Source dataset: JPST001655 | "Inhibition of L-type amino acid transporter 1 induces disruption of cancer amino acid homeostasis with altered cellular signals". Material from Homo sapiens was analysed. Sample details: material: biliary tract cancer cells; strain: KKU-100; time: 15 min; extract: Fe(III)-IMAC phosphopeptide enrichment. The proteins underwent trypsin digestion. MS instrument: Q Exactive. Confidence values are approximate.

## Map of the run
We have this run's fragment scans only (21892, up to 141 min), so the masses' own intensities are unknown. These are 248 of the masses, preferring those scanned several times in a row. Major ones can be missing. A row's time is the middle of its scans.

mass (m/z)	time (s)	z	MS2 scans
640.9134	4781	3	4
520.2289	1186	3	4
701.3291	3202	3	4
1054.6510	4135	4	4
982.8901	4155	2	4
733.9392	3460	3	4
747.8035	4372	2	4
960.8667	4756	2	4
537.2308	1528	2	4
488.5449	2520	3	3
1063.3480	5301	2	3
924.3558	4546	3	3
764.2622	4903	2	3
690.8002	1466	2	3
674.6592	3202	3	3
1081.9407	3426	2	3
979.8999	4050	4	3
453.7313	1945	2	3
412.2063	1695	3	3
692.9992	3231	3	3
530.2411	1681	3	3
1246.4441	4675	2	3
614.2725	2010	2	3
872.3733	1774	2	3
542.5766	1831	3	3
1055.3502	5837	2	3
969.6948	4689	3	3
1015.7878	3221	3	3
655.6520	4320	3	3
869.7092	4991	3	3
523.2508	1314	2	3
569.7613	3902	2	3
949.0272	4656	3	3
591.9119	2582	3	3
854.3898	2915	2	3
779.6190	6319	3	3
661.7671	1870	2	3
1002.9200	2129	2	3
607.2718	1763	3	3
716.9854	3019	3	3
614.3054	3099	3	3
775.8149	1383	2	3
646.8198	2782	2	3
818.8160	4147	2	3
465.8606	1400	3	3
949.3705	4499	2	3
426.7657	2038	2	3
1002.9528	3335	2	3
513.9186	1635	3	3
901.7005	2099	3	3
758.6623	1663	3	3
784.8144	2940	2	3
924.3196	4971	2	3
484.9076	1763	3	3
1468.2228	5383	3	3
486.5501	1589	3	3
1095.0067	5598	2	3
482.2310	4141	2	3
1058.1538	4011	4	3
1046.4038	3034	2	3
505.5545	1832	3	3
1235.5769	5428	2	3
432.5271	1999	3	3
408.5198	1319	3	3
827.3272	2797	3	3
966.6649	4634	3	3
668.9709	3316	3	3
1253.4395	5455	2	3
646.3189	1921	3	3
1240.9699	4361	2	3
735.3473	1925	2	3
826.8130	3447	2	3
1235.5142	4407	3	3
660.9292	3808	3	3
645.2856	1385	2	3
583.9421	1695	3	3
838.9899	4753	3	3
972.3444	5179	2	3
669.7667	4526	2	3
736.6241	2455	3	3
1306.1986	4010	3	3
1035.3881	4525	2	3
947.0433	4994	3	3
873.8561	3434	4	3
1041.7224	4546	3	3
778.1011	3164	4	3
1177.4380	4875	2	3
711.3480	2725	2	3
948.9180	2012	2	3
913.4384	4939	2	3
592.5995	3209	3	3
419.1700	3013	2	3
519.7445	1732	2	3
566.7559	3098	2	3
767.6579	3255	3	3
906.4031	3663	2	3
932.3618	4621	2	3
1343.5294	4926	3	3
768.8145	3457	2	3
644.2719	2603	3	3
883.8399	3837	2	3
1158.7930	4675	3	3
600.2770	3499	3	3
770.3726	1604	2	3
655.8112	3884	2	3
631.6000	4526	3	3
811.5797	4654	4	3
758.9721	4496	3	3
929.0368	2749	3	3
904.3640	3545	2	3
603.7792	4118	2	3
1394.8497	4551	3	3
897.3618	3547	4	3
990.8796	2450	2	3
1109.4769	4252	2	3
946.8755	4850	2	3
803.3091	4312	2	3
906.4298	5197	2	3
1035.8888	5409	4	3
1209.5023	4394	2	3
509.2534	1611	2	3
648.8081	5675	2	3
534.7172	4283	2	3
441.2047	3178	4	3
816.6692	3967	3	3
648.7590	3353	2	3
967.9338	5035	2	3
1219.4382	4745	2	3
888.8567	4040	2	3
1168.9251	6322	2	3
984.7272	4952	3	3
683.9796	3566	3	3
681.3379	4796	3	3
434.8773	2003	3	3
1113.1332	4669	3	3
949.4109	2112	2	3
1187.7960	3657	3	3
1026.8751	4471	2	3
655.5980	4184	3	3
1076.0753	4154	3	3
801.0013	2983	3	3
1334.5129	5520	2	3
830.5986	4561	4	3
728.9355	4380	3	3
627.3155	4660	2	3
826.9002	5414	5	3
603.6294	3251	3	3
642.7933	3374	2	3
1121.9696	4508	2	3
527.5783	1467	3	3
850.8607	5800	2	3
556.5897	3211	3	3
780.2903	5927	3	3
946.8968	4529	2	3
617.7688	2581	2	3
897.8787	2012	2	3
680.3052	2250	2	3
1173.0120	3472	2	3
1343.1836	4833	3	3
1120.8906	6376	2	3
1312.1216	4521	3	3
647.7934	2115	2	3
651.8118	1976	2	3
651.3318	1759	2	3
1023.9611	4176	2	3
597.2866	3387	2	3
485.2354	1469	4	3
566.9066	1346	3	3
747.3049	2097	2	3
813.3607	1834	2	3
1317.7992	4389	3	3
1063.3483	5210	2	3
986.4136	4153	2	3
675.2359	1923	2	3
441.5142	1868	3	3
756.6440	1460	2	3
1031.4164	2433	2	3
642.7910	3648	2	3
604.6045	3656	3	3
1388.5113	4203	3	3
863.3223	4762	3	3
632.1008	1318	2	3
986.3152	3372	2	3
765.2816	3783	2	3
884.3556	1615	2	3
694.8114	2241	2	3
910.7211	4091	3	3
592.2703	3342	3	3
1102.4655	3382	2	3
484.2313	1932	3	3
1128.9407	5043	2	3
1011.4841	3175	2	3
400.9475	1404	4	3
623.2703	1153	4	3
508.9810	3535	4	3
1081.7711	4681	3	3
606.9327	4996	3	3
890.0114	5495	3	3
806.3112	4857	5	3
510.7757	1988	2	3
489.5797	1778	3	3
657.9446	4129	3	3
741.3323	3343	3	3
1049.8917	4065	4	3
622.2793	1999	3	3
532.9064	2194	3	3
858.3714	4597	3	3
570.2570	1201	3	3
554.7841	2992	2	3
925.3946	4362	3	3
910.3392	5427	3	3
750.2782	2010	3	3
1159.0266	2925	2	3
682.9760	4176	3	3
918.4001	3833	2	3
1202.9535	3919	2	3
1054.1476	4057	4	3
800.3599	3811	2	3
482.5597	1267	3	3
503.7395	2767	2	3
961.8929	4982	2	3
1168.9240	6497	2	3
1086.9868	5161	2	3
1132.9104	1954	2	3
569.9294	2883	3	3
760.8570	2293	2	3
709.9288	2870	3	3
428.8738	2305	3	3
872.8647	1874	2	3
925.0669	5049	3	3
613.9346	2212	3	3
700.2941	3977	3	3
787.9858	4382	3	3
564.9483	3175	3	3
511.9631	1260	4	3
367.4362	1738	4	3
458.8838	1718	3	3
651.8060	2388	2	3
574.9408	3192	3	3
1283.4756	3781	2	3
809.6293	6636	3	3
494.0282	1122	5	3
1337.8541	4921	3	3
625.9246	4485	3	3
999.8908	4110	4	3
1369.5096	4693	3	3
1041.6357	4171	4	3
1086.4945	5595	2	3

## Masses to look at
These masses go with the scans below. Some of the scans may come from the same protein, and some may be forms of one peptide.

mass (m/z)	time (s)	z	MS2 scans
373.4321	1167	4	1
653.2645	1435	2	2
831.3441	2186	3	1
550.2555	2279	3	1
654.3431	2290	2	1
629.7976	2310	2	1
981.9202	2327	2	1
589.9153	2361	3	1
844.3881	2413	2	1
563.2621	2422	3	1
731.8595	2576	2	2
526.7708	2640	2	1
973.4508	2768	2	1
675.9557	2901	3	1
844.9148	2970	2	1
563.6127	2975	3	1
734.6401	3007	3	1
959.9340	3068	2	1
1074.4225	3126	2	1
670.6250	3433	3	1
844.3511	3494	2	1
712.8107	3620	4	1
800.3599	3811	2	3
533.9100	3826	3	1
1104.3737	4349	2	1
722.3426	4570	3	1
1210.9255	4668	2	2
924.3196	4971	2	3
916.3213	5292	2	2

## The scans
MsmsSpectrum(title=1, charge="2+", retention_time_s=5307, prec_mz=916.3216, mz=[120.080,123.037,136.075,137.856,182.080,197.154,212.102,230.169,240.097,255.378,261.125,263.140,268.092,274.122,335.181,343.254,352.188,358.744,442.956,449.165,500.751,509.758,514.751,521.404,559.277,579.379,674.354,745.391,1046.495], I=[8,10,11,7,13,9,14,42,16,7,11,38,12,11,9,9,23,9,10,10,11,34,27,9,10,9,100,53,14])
Matched peaks:
y1	182.080
b1	343.254
b4	674.354
b5	745.391
b8-H3PO4	1046.495
Y immonium	136.075
cleaved tag	230.169
Best candidate: [TMT6plex]-ISEDAMS[Phospho]TAS[Phospho]S[Phospho]TY
Certainty: 0.20
Other candidates: [TMT6plex]-ISEDAMS[Phospho]TAS[Phospho]ST[Phospho]Y 0.15; [TMT6plex]-ISEDAMS[Phospho]TASS[Phospho]T[Phospho]Y 0.10; [TMT6plex]-ISEDAMST[Phospho]AS[Phospho]S[Phospho]TY 0.05; something unlisted 0.50
The site of the modification is ambiguous.

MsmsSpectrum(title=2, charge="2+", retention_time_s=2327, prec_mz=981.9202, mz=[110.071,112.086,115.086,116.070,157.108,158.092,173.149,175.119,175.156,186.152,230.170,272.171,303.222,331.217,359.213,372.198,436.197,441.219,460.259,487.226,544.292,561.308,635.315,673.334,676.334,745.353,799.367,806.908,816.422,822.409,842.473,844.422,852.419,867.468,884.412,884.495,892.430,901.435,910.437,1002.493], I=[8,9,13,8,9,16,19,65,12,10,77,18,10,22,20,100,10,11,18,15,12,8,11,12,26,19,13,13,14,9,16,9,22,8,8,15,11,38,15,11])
Matched peaks:
y1	175.119
y4	436.197
b1	331.217
b2	460.259
b3	561.308
b4	676.334
y1-H2O	157.108
y1-NH3	158.092
y4-CH4SO	372.198
y5-CH4SO	487.226
y8-CH4SO	799.367
b5-H2O	745.353
b6-H2O	844.422
b8-H3PO4	1002.493
a1	303.222
R-NH3 immonium	112.086
cleaved tag	230.170
Best candidate: [TMT6plex]-TETDSVGT[Phospho]PQSN[Deamidated]GGM[Oxidation]R
Certainty: 0.60
Other candidates: [TMT6plex]-TETDS[Phospho]VGTPQSNGGM[Oxidation]R via the M+1 peak 0.10; [TMT6plex]-TETDSVGT[Phospho]PQ[Deamidated]SNGGM[Oxidation]R 0.05; something unlisted 0.25

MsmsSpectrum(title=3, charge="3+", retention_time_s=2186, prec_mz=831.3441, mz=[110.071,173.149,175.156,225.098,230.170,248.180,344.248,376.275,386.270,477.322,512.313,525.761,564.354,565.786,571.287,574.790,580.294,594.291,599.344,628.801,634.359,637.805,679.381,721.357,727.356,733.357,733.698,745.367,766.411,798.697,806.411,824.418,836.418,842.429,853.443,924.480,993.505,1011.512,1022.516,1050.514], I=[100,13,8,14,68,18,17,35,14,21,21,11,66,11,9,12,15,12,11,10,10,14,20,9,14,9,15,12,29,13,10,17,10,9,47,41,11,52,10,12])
Matched peaks:
y1	376.275
y2	477.322
y3	564.354
y4	679.381
y5	766.411
y6	853.443
y7	924.480
y8	1011.512
y9++	574.790
b1	386.270
y6-NH3	836.418
y8-H2O	993.505
y9-H2O++	565.786
b3-H3PO4	512.313
b4-H3PO4	599.344
internal HS	225.098
H immonium	110.071
cleaved tag	230.170
Best candidate: [TMT6plex]-RGS[Phospho]SSS[Phospho]S[Phospho]PEHSASSDSTK[TMT6plex]
Certainty: 0.20
Other candidates: [TMT6plex]-RGS[Phospho]SS[Phospho]SS[Phospho]PEHSASSDSTK[TMT6plex] 0.10; [TMT6plex]-RGSS[Phospho]SS[Phospho]S[Phospho]PEHSASSDSTK[TMT6plex] 0.10; [TMT6plex]-RGSSS[Phospho]S[Phospho]S[Phospho]PEHSASSDSTK[TMT6plex] 0.10; something unlisted 0.50
The site of the modification is ambiguous.

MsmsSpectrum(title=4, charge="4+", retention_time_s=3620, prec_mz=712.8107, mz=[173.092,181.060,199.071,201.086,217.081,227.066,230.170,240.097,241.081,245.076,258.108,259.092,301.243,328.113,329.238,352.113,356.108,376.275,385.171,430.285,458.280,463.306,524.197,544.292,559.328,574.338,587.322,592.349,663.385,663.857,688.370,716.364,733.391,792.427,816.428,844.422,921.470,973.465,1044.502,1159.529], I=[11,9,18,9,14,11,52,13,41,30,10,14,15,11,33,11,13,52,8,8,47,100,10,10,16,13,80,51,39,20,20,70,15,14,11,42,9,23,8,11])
Matched peaks:
y1	376.275
y2	463.306
y3	592.349
y4	663.385
y5	792.427
y6	921.470
b1	329.238
b2	458.280
b3	587.322
b4	716.364
b5	844.422
b6	973.465
b7	1044.502
b8	1159.529
y3-H2O	574.338
a1	301.243
a2	430.285
a3	559.328
a4	688.370
a5	816.428
internal EA-CO	173.092
internal ES-H2O	199.071
internal EA	201.086
internal ES	217.081
internal DE-H2O	227.066
internal EQ-H2O	240.097
internal EE-H2O	241.081
internal DE	245.076
internal EQ	258.108
internal EE	259.092
cleaved tag	230.170
Best candidate: [TMT6plex]-VEEEQEADEEDVS[Phospho]EEEAESK[TMT6plex]
Certainty: 0.99

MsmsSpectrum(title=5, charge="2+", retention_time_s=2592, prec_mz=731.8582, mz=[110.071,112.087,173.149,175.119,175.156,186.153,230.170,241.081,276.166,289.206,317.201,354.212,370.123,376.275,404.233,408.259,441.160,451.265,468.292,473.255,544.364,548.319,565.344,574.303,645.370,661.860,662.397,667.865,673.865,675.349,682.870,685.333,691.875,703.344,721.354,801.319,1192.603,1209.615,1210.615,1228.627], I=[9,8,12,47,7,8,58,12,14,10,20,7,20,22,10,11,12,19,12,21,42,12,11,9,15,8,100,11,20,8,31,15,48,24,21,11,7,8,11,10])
Matched peaks:
y1	175.119
y4	468.292
y5	565.344
y6	662.397
b1	317.201
b2	404.233
b5	801.319
y3-NH3	354.212
y4-NH3	451.265
y5-NH3	548.319
y6-NH3	645.370
b3-H3PO4	473.255
b4-H3PO4	574.303
b5-H3PO4	703.344
a1	289.206
p-H3PO4++	682.870
R-NH3 immonium	112.087
cleaved tag	230.170
Best candidate: [TMT6plex]-SSS[Phospho]TEPPPPVR
Certainty: 0.80
Other candidates: [TMT6plex]-SSST[Phospho]EPPPPVR 0.15
The site of the modification is ambiguous.

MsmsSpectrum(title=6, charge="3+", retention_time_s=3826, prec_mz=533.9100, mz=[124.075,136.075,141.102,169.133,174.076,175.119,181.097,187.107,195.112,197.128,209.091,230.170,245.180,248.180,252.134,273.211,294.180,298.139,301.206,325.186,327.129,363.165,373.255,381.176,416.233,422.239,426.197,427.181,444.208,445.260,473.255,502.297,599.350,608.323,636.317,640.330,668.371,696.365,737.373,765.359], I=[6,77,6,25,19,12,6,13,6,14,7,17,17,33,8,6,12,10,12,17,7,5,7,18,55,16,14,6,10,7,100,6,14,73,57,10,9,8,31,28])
Matched peaks:
b1	301.206
b2	416.233
b3	473.255
b4	636.317
b5	765.359
y2-H3PO4	187.107
y4-H3PO4	444.208
y6-H3PO4	640.330
a1	273.211
a3	445.260
a4	608.323
internal PV-CO	169.133
internal PP	195.112
internal PV	197.128
internal PPV	294.180
internal PVQ	325.186
internal PPVQ	422.239
Y immonium	136.075
cleaved tag	230.170
Best candidate: [TMT6plex]-ADGYEPPVQES[Phospho]V
Certainty: 0.99

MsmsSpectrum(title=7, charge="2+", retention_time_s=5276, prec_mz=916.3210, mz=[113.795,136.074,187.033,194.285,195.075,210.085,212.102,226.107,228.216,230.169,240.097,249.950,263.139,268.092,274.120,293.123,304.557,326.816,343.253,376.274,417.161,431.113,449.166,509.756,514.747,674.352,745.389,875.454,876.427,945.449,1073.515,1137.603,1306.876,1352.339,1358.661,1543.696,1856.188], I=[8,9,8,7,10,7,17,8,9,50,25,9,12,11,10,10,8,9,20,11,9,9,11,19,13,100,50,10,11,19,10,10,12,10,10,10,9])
Matched peaks:
b1	343.253
b4	674.352
b5	745.389
b6	876.427
b7-H3PO4	945.449
Y immonium	136.074
cleaved tag	230.169
Best candidate: [TMT6plex]-ISEDAMS[Phospho]TASS[Phospho]TY[Phospho]
Certainty: 0.10
Other candidates: [TMT6plex]-ISEDAMS[Phospho]TAS[Phospho]S[Phospho]TY 0.10; [TMT6plex]-ISEDAMS[Phospho]TAS[Phospho]STY[Phospho] 0.10; [TMT6plex]-ISEDAMS[Phospho]TASS[Phospho]T[Phospho]Y 0.05; something unlisted 0.65
The site of the modification is ambiguous.

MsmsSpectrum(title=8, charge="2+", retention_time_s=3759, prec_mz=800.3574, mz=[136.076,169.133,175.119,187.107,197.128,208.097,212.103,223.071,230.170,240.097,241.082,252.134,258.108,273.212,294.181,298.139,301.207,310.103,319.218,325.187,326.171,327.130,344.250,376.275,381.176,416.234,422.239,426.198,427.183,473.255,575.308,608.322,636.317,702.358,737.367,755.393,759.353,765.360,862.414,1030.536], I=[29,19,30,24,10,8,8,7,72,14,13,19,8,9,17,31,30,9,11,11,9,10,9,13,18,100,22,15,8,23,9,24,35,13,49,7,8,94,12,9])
Same neutral mass as scan 6, in a different charge state. The peaks in common include scan 6's b1, b2, b3, b4 and b5.
Matched peaks:
b1	301.207
b2	416.234
b3	473.255
b4	636.317
b5	765.360
b6	862.414
y2-H3PO4	187.107
a1	273.212
a4	608.322
a5	737.367
internal PV-CO	169.133
internal PV	197.128
internal QE-H2O	240.097
internal QE	258.108
internal PPV	294.181
internal PVQ	325.187
internal PPVQ	422.239
Y immonium	136.076
cleaved tag	230.170
Best candidate: [TMT6plex]-ADGYEPPVQES[Phospho]V
Certainty: 0.99

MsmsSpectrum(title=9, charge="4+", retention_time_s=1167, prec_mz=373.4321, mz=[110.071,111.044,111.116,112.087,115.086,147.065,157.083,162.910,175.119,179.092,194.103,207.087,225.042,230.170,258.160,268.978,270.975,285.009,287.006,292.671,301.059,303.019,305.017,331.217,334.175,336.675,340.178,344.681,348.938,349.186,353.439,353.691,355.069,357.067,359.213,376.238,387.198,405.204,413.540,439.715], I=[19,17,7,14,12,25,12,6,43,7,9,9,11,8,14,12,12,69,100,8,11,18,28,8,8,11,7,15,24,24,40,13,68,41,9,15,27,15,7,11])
Matched peaks:
y1	175.119
y3	387.198
y3++	194.103
y5++	336.675
y6++	405.204
b1	359.213
b2++	258.160
y7-H3PO4++	439.715
b3-H3PO4++	292.671
a1	331.217
p-H3PO4++++	348.938
H immonium	110.071
R-NH3 immonium	112.087
cleaved tag	230.170
p-H3PO4++++ iso1	349.186
Best candidate: [TMT6plex]-ERS[Phospho]HERPDR
Certainty: 0.99

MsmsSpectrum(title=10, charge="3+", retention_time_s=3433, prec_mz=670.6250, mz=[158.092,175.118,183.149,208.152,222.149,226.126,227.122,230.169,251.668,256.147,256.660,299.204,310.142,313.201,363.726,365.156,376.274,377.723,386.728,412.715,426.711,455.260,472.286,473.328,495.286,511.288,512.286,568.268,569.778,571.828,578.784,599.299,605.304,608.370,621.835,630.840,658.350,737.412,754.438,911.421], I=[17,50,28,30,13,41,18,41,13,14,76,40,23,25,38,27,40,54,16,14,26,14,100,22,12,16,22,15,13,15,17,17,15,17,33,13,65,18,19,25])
Matched peaks:
y1	175.118
y4	472.286
y6	658.350
b2++	222.149
b5++	426.711
y1-NH3	158.092
y4-NH3	455.260
b3-H3PO4++	256.660
b4-H3PO4++	313.201
b5-H3PO4	754.438
b5-H3PO4++	377.723
cleaved tag	230.169
Best candidate: [TMT6plex]-RGS[Phospho]LEMSS[Phospho]DGEPLSR
Certainty: 0.50
Other candidates: [TMT6plex]-RGS[Phospho]LEMS[Phospho]SDGEPLSR 0.45
The site of the modification is ambiguous.

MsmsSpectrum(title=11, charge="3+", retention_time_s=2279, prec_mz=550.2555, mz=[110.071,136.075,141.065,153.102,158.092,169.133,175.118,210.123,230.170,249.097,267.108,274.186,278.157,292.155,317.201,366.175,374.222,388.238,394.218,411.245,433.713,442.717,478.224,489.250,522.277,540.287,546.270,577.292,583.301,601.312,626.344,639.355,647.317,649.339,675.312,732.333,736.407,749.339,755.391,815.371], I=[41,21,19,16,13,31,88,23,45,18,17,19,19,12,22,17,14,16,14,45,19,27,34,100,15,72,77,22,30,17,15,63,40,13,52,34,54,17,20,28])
Matched peaks:
y1	175.118
y2	274.186
y3	411.245
y4	540.287
y5	639.355
y6	736.407
b1	317.201
b2	374.222
b3	489.250
b4	546.270
b5	675.312
b6	732.333
y1-NH3	158.092
y3-NH3	394.218
y4-H2O	522.277
b7-H3PO4	815.371
a5	647.317
internal EH-H2O	249.097
internal EH	267.108
internal VEH	366.175
H immonium	110.071
cleaved tag	230.170
Best candidate: [TMT6plex]-SGDGEGT[Phospho]PVEHVR
Certainty: 0.99

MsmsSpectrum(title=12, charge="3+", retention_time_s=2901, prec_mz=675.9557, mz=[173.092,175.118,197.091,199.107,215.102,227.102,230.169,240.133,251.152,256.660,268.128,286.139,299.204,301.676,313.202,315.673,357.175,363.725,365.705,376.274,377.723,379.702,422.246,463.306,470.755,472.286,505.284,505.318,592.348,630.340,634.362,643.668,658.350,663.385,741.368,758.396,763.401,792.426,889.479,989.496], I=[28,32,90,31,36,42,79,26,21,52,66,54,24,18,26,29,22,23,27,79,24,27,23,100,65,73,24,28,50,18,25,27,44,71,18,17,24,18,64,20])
Matched peaks:
y1	175.118
y4	472.286
y6	658.350
b3-H3PO4++	256.660
b4-H3PO4++	313.202
b5-H3PO4++	377.723
cleaved tag	230.169
Best candidate: [TMT6plex]-RGS[Phospho]LEM[Oxidation]SS[Phospho]DGEPLSR
Certainty: 0.50
Other candidates: [TMT6plex]-RGS[Phospho]LEM[Oxidation]S[Phospho]SDGEPLSR 0.40
The site of the modification is ambiguous.

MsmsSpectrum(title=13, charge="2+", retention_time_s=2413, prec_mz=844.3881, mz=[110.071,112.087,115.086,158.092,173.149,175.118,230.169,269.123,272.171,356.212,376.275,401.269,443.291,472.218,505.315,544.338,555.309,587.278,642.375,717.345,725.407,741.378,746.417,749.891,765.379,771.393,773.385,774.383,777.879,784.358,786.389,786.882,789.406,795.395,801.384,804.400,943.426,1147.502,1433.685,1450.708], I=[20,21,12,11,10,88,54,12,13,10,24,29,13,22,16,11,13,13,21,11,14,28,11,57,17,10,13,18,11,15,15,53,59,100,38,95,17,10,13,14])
Matched peaks:
y1	175.118
y7	789.406
b2	443.291
y1-NH3	158.092
y7-H2O	771.393
y10-H3PO4	1147.502
b3-NH3	555.309
b5-H3PO4	801.384
b9-H3PO4++	587.278
a3	544.338
p-H3PO4++	795.395
R-NH3 immonium	112.087
cleaved tag	230.169
Best candidate: [TMT6plex]-GREC[Carbamidomethyl]S[Phospho]PTSSLER
Certainty: 0.90

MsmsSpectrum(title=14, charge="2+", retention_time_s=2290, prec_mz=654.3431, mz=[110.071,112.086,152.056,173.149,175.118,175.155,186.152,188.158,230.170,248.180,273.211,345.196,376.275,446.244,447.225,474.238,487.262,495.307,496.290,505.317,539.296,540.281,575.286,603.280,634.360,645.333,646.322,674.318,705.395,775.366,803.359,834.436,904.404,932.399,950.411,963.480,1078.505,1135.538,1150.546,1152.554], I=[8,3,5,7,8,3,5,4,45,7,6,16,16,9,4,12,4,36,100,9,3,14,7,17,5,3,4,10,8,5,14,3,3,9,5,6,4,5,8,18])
Matched peaks:
y1	376.275
y4	705.395
y5	834.436
y6	963.480
b1	345.196
b2	474.238
b3	603.280
b6	932.399
a2	446.244
a3	575.286
a6	904.404
p-H2O++	645.333
cleaved tag	230.170
Best candidate: [TMT6plex]-DEEEEAK[TMT6plex]
Certainty: 0.55
Other candidates: [TMT6plex]-DEEEAEK[TMT6plex] 0.40
The peaks leave doubt about the order of one residue pair.

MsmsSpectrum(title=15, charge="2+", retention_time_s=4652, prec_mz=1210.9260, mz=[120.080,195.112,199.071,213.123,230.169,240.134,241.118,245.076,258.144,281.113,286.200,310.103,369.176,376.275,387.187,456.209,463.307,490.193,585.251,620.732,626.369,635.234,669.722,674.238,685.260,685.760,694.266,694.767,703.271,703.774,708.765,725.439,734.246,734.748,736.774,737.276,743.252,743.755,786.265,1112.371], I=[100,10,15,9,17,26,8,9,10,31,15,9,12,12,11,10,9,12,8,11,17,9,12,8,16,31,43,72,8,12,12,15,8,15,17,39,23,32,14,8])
Matched peaks: none made
Best candidate: unidentified

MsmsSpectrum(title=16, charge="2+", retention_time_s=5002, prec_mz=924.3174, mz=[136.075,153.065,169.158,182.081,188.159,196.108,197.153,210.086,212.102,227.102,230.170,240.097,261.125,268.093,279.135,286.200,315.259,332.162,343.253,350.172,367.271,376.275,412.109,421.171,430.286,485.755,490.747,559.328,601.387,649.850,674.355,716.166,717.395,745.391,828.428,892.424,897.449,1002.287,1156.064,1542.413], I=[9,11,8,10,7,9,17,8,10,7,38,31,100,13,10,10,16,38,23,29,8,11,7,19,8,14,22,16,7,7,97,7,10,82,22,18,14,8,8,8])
Matched peaks:
y1	182.081
b1	343.253
b2	430.286
b3	559.328
b4	674.355
b5	745.391
b6	892.424
b6-CH4SO	828.428
a1	315.259
a5	717.395
Y immonium	136.075
cleaved tag	230.170
Best candidate: [TMT6plex]-ISEDAM[Oxidation]S[Phospho]TAS[Phospho]ST[Phospho]Y
Certainty: 0.10
Other candidates: [TMT6plex]-ISEDAM[Oxidation]S[Phospho]TAS[Phospho]S[Phospho]TY 0.10; [TMT6plex]-ISEDAM[Oxidation]S[Phospho]TASS[Phospho]T[Phospho]Y 0.10; [TMT6plex]-ISEDAM[Oxidation]ST[Phospho]AS[Phospho]ST[Phospho]Y 0.10; something unlisted 0.60
The site of the modification is ambiguous.

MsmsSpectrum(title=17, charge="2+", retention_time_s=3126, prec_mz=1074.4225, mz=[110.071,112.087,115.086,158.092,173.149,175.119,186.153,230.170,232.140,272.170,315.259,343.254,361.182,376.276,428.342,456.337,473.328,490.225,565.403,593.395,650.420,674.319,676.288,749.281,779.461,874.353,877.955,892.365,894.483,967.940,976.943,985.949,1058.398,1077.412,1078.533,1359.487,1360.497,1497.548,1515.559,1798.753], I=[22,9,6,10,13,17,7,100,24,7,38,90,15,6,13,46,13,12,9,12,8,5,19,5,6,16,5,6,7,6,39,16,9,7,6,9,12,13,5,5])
Matched peaks:
y1	175.119
y2	232.140
y3	361.182
y4	490.225
y6	676.288
b1	343.254
b2	456.337
b3	593.395
b4	650.420
b5	779.461
b6	894.483
y1-NH3	158.092
y8-H3PO4	874.353
b8-H3PO4	1078.533
a1	315.259
a2	428.342
a3	565.403
H immonium	110.071
R-NH3 immonium	112.087
cleaved tag	230.170
Best candidate: [TMT6plex]-LIHGEDS[Phospho]DS[Phospho]EGEEEGR
Certainty: 0.99

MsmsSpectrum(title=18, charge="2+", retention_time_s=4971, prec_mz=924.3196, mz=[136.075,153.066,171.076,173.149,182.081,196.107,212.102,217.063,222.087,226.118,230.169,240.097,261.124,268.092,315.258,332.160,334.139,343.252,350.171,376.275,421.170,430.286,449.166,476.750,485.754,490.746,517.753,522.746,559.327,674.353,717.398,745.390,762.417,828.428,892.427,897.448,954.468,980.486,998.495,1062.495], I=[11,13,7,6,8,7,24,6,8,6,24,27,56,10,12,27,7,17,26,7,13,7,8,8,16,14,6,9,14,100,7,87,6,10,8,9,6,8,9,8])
Matched peaks:
y1	182.081
b1	343.252
b2	430.286
b3	559.327
b4	674.353
b5	745.390
b6	892.427
b6-CH4SO	828.428
b8-H3PO4	1062.495
a1	315.258
a5	717.398
Y immonium	136.075
cleaved tag	230.169
Best candidate: [TMT6plex]-ISEDAM[Oxidation]S[Phospho]TAS[Phospho]S[Phospho]TY
Certainty: 0.20
Other candidates: [TMT6plex]-ISEDAM[Oxidation]S[Phospho]TAS[Phospho]ST[Phospho]Y 0.20; [TMT6plex]-ISEDAM[Oxidation]S[Phospho]TASS[Phospho]T[Phospho]Y 0.10; [TMT6plex]-ISEDAM[Oxidation]ST[Phospho]AS[Phospho]S[Phospho]TY 0.10; something unlisted 0.40
The site of the modification is ambiguous.

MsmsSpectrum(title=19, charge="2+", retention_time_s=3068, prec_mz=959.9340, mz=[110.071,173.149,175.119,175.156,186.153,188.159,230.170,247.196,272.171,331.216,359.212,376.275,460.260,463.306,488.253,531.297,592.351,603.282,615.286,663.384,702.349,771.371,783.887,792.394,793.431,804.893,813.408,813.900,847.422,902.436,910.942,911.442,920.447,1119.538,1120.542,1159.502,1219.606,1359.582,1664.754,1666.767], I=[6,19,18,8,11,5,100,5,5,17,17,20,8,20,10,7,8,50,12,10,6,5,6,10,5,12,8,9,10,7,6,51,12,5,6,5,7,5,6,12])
Against scan 4, this peptide measures about 929.36 Da lighter. The peaks in common include that scan's y1, y2, y3 and y4.
Matched peaks:
y1	376.275
y2	463.306
y3	592.351
y4	663.384
b1	359.212
b2	488.253
b3	603.282
b4	702.349
y8-H3PO4	1119.538
b5-H3PO4	771.371
a1	331.216
a2	460.260
p-H3PO4++	910.942
cleaved tag	230.170
y8-H3PO4 iso1	1120.542
Best candidate: [TMT6plex]-EEDVS[Phospho]EEEAESK[TMT6plex]
Certainty: 0.99

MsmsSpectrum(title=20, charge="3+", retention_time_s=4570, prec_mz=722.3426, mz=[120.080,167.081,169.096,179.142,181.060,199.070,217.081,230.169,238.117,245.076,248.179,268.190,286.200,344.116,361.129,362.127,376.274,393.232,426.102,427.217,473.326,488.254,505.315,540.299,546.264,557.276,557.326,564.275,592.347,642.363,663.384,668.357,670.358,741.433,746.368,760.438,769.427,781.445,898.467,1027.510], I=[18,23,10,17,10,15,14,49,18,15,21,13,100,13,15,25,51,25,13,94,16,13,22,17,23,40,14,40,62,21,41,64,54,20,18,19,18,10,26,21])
Matched peaks:
y1	376.274
y2	505.315
y3	592.347
y4	663.384
y5	760.438
b2	488.254
b3-H3PO4	557.276
b4-H3PO4	670.358
b5-H3PO4	769.427
b6-H3PO4	898.467
b7-H3PO4	1027.510
cleaved tag	230.169
Best candidate: [TMT6plex]-EES[Phospho]LVEELS[Phospho]PASEK[TMT6plex]
Certainty: 0.99

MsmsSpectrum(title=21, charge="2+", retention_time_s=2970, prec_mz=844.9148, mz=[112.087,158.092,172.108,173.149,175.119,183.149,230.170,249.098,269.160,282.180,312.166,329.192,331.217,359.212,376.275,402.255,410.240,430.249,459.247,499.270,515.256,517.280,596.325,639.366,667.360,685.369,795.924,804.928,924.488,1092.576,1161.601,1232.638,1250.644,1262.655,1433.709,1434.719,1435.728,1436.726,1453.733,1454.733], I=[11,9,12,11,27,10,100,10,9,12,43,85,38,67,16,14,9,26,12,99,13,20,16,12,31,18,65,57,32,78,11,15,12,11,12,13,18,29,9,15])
Matched peaks:
y1	175.119
y3	329.192
y5	515.256
y9	924.488
y11	1092.576
b1	359.212
b2	430.249
y1-NH3	158.092
y3-NH3	312.166
y12-H3PO4	1161.601
y13-H3PO4	1232.638
b3-H3PO4	499.270
b4-H3PO4	596.325
b5-H3PO4	667.360
b11-H3PO4	1262.655
a1	331.217
a2	402.255
p-H3PO4++	795.924
internal APL	282.180
internal PLAQ	410.240
R-NH3 immonium	112.087
cleaved tag	230.170
Best candidate: [TMT6plex]-EAS[Phospho]PAPLAQGEPGR
Certainty: 0.99

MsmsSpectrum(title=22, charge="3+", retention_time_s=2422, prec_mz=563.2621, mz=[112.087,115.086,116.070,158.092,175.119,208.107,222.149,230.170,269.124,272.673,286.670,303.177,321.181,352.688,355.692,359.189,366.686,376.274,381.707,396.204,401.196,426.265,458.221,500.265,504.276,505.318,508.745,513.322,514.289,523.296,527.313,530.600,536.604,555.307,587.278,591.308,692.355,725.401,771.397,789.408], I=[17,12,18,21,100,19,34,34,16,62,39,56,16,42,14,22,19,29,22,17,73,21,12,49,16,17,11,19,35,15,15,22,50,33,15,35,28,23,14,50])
Matched peaks:
y1	175.119
y4	504.276
y5	591.308
y6	692.355
y7	789.408
b2++	222.149
b3++	286.670
b4++	366.686
y1-NH3	158.092
y7-H2O	771.397
b2-NH3	426.265
b3-NH3	555.307
b5-H3PO4++	401.196
b9-H3PO4++	587.278
p-H3PO4+++	530.600
R-NH3 immonium	112.087
cleaved tag	230.170
Best candidate: [TMT6plex]-GREC[Carbamidomethyl]S[Phospho]PTSSLER
Certainty: 0.99

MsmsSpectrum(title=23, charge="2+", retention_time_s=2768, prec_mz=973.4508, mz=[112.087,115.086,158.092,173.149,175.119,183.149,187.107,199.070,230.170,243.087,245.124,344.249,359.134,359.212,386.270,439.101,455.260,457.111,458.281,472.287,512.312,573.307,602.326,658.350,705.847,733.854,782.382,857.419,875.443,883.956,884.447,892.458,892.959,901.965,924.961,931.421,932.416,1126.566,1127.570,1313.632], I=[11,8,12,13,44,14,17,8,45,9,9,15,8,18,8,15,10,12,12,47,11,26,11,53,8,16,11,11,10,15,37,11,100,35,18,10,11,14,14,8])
Matched peaks:
y1	175.119
y4	472.287
y6	658.350
b1	386.270
y1-NH3	158.092
y2-NH3	245.124
y4-NH3	455.260
b3-H3PO4	512.312
R-NH3 immonium	112.087
cleaved tag	230.170
Best candidate: [TMT6plex]-RGS[Phospho]LEM[Oxidation]SSDGEPLSR
Certainty: 0.50
Other candidates: [TMT6plex]-RGSLEM[Oxidation]SS[Phospho]DGEPLSR 0.25; [TMT6plex]-RGSLEM[Oxidation]S[Phospho]SDGEPLSR 0.15
The site of the modification is ambiguous.

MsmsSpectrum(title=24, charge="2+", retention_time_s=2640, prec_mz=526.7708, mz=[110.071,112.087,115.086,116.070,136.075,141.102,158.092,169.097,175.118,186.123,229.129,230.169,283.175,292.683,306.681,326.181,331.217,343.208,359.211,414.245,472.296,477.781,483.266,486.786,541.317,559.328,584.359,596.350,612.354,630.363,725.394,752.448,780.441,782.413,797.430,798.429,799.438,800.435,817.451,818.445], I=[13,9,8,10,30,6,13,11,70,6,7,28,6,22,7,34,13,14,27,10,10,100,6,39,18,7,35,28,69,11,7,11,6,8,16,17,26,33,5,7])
Matched peaks:
y1	175.118
y3	343.208
y4	414.245
b1	359.211
b2	472.296
y1-NH3	158.092
y2-NH3	229.129
y3-NH3	326.181
y5-H3PO4	483.266
y6-H3PO4	596.350
b3-H3PO4	541.317
b4-H3PO4	612.354
b6-H3PO4	780.441
a1	331.217
p-H3PO4++	477.781
internal AP-CO	141.102
internal AP	169.097
R-NH3 immonium	112.087
cleaved tag	230.169
Best candidate: [TMT6plex]-ELS[Phospho]APAR
Certainty: 0.99

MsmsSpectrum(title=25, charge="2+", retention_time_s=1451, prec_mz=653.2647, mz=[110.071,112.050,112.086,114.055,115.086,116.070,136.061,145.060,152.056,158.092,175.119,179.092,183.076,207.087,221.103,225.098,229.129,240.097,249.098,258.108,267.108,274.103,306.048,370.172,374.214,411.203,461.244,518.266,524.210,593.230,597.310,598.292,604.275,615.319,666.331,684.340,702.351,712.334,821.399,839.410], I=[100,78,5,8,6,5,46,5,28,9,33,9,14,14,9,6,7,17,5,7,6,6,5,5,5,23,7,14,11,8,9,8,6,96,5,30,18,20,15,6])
Matched peaks:
y1	175.119
y4	374.214
y5	461.244
y6	518.266
y7	615.319
b1	114.055
b3	258.108
b5	524.210
y1-NH3	158.092
y2-NH3	229.129
y7-H2O	597.310
y7-NH3	598.292
y8-H3PO4	684.340
y9-H3PO4	821.399
y9-H3PO4++	411.203
b2-H2O	183.076
b3-H2O	240.097
b6-H3PO4	593.230
p-H3PO4++	604.275
internal SG	145.060
internal EH-H2O	249.098
internal EH	267.108
internal SGE	274.103
internal PGSGA	370.172
H immonium	110.071
R-NH3 immonium	112.086
Best candidate: [Acetyl]-ASGEHS[Phospho]PGSGAAR
Certainty: 0.98

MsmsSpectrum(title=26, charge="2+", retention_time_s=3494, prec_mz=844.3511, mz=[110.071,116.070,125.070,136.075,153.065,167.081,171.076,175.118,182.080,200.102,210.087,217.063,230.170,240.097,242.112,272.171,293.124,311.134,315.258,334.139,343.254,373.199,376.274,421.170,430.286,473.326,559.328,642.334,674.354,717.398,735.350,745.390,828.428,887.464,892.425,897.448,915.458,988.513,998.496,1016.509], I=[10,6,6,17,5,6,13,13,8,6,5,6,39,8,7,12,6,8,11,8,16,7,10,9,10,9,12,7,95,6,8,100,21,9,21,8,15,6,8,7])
Matched peaks:
y1	182.080
b1	343.254
b2	430.286
b3	559.328
b4	674.354
b5	745.390
b6	892.425
b6-CH4SO	828.428
b7-CH4SO	915.458
b8-CH4SO	1016.509
a1	315.258
a5	717.398
Y immonium	136.075
cleaved tag	230.170
Best candidate: [TMT6plex]-ISEDAM[Oxidation]STAS[Phospho]STY
Certainty: 0.20
Other candidates: [TMT6plex]-ISEDAM[Oxidation]STASST[Phospho]Y 0.20; [TMT6plex]-ISEDAM[Oxidation]STASS[Phospho]TY 0.15; [TMT6plex]-ISEDAM[Oxidation]S[Phospho]TASSTY 0.15; something unlisted 0.30
The site of the modification is ambiguous.

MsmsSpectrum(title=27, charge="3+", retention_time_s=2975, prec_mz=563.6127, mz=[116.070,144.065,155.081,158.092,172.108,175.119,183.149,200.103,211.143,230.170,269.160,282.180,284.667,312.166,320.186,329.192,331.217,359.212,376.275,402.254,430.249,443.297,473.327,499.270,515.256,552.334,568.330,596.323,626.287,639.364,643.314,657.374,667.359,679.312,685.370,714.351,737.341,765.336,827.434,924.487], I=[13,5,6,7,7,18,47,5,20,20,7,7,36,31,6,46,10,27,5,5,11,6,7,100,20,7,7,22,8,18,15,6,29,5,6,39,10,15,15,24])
The same neutral mass as scan 21, at another charge and at about the same time. The peaks in common include that scan's b1, b2, y1, y3, y5 and y9.
Matched peaks:
y1	175.119
y3	329.192
y5	515.256
y6	643.314
y7	714.351
y8	827.434
y9	924.487
b1	359.212
b2	430.249
b5	765.336
y1-NH3	158.092
y3-NH3	312.166
y6-NH3	626.287
b3-H3PO4	499.270
b4-H3PO4	596.323
b5-H3PO4	667.359
a1	331.217
a2	402.254
a5	737.341
internal PG	155.081
internal AQ-CO	172.108
internal PL-CO	183.149
internal AQ	200.103
internal PL	211.143
internal APL	282.180
cleaved tag	230.170
Best candidate: [TMT6plex]-EAS[Phospho]PAPLAQGEPGR
Certainty: 0.99

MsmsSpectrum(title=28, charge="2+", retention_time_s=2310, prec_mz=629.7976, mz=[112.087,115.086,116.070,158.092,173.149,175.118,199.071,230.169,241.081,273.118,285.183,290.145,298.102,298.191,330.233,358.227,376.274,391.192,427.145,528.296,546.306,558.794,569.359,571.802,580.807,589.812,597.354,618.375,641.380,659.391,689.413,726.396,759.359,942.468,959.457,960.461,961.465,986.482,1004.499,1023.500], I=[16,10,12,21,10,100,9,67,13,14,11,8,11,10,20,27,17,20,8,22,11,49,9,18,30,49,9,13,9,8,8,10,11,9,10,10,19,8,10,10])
Matched peaks:
y1	175.118
y2	290.145
b1	358.227
b3	546.306
b4	659.391
y1-NH3	158.092
y2-NH3	273.118
b3-H2O	528.296
b4-H2O	641.380
a1	330.233
p-H3PO4++	580.807
R-NH3 immonium	112.087
cleaved tag	230.169
Best candidate: [TMT6plex]-QTSIET[Phospho]DR
Certainty: 0.60
Other candidates: [TMT6plex]-QTS[Phospho]IETDR 0.25; [TMT6plex]-QT[Phospho]SIETDR 0.15
The site of the modification is ambiguous.

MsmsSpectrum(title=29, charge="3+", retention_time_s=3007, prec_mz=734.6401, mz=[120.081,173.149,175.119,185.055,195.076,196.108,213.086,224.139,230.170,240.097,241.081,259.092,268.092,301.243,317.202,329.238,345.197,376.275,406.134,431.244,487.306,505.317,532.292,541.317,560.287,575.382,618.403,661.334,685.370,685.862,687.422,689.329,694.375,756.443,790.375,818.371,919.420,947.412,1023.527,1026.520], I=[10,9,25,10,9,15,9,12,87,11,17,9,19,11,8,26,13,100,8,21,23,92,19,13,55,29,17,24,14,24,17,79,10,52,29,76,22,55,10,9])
Matched peaks:
y1	376.275
y2	505.317
y3	618.403
b1	317.202
b2	431.244
b3	560.287
b4	689.329
b5	818.371
b6	947.412
y2-H2O	487.306
y4-H3PO4	687.422
a3	532.292
a4	661.334
a5	790.375
a6	919.420
internal EE-H2O	241.081
internal EE	259.092
cleaved tag	230.170
Best candidate: [TMT6plex]-SNEEEETS[Phospho]DSS[Phospho]LEK[TMT6plex]
Certainty: 0.45
Other candidates: [TMT6plex]-SNEEEETSDS[Phospho]S[Phospho]LEK[TMT6plex] 0.40; [TMT6plex]-SNEEEET[Phospho]SDSS[Phospho]LEK[TMT6plex] 0.10; [TMT6plex]-SNEEEETS[Phospho]DS[Phospho]SLEK[TMT6plex] 0.05
The site of the modification is ambiguous.

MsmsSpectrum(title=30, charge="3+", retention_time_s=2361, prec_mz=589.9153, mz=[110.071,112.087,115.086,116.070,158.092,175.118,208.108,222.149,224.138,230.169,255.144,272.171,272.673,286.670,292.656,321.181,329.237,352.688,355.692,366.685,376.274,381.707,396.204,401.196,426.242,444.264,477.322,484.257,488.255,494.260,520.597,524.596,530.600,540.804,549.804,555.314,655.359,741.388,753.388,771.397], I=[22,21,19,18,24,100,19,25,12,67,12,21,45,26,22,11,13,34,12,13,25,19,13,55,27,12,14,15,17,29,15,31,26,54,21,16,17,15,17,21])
Matched peaks:
y1	175.118
b2++	222.149
b3++	286.670
b4++	366.685
y1-NH3	158.092
y7-H3PO4	771.397
b3-NH3	555.314
b5-H3PO4++	401.196
R-NH3 immonium	112.087
cleaved tag	230.169
Best candidate: [TMT6plex]-GREC[Carbamidomethyl]S[Phospho]PTSS[Phospho]LER
Certainty: 0.35
Other candidates: [TMT6plex]-GREC[Carbamidomethyl]S[Phospho]PTS[Phospho]SLER 0.35; [TMT6plex]-GREC[Carbamidomethyl]S[Phospho]PT[Phospho]SSLER 0.15
The site of the modification is ambiguous.

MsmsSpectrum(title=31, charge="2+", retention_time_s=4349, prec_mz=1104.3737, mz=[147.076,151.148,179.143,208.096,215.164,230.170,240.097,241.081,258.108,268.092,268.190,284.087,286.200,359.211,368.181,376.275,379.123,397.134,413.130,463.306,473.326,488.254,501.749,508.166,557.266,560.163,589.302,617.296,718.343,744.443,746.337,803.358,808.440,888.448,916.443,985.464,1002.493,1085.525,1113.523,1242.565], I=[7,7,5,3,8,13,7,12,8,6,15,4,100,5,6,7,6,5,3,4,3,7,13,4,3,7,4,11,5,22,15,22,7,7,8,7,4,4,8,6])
Matched peaks:
y1	147.076
b1	359.211
b2	488.254
b3	617.296
b4	746.337
b5	803.358
b6	916.443
y2-H2O	258.108
b7-H3PO4	985.464
b8-H3PO4	1113.523
b9-H3PO4	1242.565
a3	589.302
a4	718.343
a6	888.448
cleaved tag	230.170
Best candidate: [TMT6plex]-EEEEGIS[Phospho]QES[Phospho]S[Phospho]EEEQ
Certainty: 0.98

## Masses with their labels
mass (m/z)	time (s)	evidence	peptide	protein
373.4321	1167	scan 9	[TMT6plex]-ERS[Phospho]HERPDR	PHRF1
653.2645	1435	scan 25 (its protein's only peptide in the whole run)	[Acetyl]-ASGEHS[Phospho]PGSGAAR	RNPEP (rests on one peptide)
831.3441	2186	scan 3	[TMT6plex]-RGS[Phospho]SSS[Phospho]S[Phospho]PEHSASSDSTK[TMT6plex] (only a guess)	USP36, if the peptide is right
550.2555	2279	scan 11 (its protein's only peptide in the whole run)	[TMT6plex]-SGDGEGT[Phospho]PVEHVR	CYFIP1 (rests on one peptide)
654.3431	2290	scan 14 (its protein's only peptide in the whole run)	[TMT6plex]-DEEEEAK[TMT6plex] (uncertain)	POLR3D, if the peptide is right (rests on one peptide)
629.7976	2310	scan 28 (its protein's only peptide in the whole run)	[TMT6plex]-QTSIET[Phospho]DR (site uncertain)	RABGEF1 (rests on one peptide)
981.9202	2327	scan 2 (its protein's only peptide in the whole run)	[TMT6plex]-TETDSVGT[Phospho]PQSN[Deamidated]GGM[Oxidation]R (uncertain)	RACGAP1, if the peptide is right (rests on one peptide)
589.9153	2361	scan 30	[TMT6plex]-GREC[Carbamidomethyl]S[Phospho]PTSS[Phospho]LER (site uncertain)	PHRF1
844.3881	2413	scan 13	[TMT6plex]-GREC[Carbamidomethyl]S[Phospho]PTSSLER	PHRF1
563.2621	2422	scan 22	[TMT6plex]-GREC[Carbamidomethyl]S[Phospho]PTSSLER	PHRF1
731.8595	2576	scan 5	[TMT6plex]-SSS[Phospho]TEPPPPVR (site uncertain)	CPSF7
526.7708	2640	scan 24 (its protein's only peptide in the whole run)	[TMT6plex]-ELS[Phospho]APAR	ISCU (rests on one peptide)
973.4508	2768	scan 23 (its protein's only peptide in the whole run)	[TMT6plex]-RGS[Phospho]LEM[Oxidation]SSDGEPLSR (site uncertain)	AEBP2 (rests on one peptide)
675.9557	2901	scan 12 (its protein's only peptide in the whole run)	[TMT6plex]-RGS[Phospho]LEM[Oxidation]SS[Phospho]DGEPLSR (site uncertain)	AEBP2 (rests on one peptide)
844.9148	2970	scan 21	[TMT6plex]-EAS[Phospho]PAPLAQGEPGR	PHRF1
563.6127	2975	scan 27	[TMT6plex]-EAS[Phospho]PAPLAQGEPGR	PHRF1
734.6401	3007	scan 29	[TMT6plex]-SNEEEETS[Phospho]DSS[Phospho]LEK[TMT6plex] (site uncertain)	SVIL
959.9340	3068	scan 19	[TMT6plex]-EEDVS[Phospho]EEEAESK[TMT6plex]	TMX1
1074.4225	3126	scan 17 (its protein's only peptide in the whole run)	[TMT6plex]-LIHGEDS[Phospho]DS[Phospho]EGEEEGR	UBE2O (rests on one peptide)
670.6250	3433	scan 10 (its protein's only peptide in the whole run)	[TMT6plex]-RGS[Phospho]LEMSS[Phospho]DGEPLSR (site uncertain)	AEBP2 (rests on one peptide)
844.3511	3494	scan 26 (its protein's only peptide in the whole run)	[TMT6plex]-ISEDAM[Oxidation]STAS[Phospho]STY (only a guess)	PPP4R1, if the peptide is right (rests on one peptide)
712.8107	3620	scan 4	[TMT6plex]-VEEEQEADEEDVS[Phospho]EEEAESK[TMT6plex]	TMX1
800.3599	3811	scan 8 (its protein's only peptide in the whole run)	[TMT6plex]-ADGYEPPVQES[Phospho]V	RPS3A (rests on one peptide)
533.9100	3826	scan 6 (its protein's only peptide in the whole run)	[TMT6plex]-ADGYEPPVQES[Phospho]V	RPS3A (rests on one peptide)
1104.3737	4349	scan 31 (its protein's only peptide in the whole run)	[TMT6plex]-EEEEGIS[Phospho]QES[Phospho]S[Phospho]EEEQ	HMGA1 (rests on one peptide)
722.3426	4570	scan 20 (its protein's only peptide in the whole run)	[TMT6plex]-EES[Phospho]LVEELS[Phospho]PASEK[TMT6plex]	BCL2L13 (rests on one peptide)
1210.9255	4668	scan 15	unlabelled	-
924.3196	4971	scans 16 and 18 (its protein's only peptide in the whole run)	[TMT6plex]-ISEDAM[Oxidation]S[Phospho]TAS[Phospho]S[Phospho]TY (only a guess)	PPP4R1, if the peptide is right (rests on one peptide)
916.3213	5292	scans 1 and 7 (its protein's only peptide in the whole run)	[TMT6plex]-ISEDAMS[Phospho]TAS[Phospho]S[Phospho]TY (only a guess)	PPP4R1, if the peptide is right (rests on one peptide)

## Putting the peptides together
- Scans 4 and 19: 2 peptides of Thioredoxin-related transmembrane protein 1 (TMX1, Q9H3N1). These scans cover residues 235-254 of its 280 residues.
- Scans 9, 13, 21, 22, 27 and 30: 3 peptides of PHD and RING finger domain-containing protein 1 (PHRF1, Q9P1Y6). These scans cover residues 1120-1131, 1140-1148 and 1200-1213 of its 1649 residues.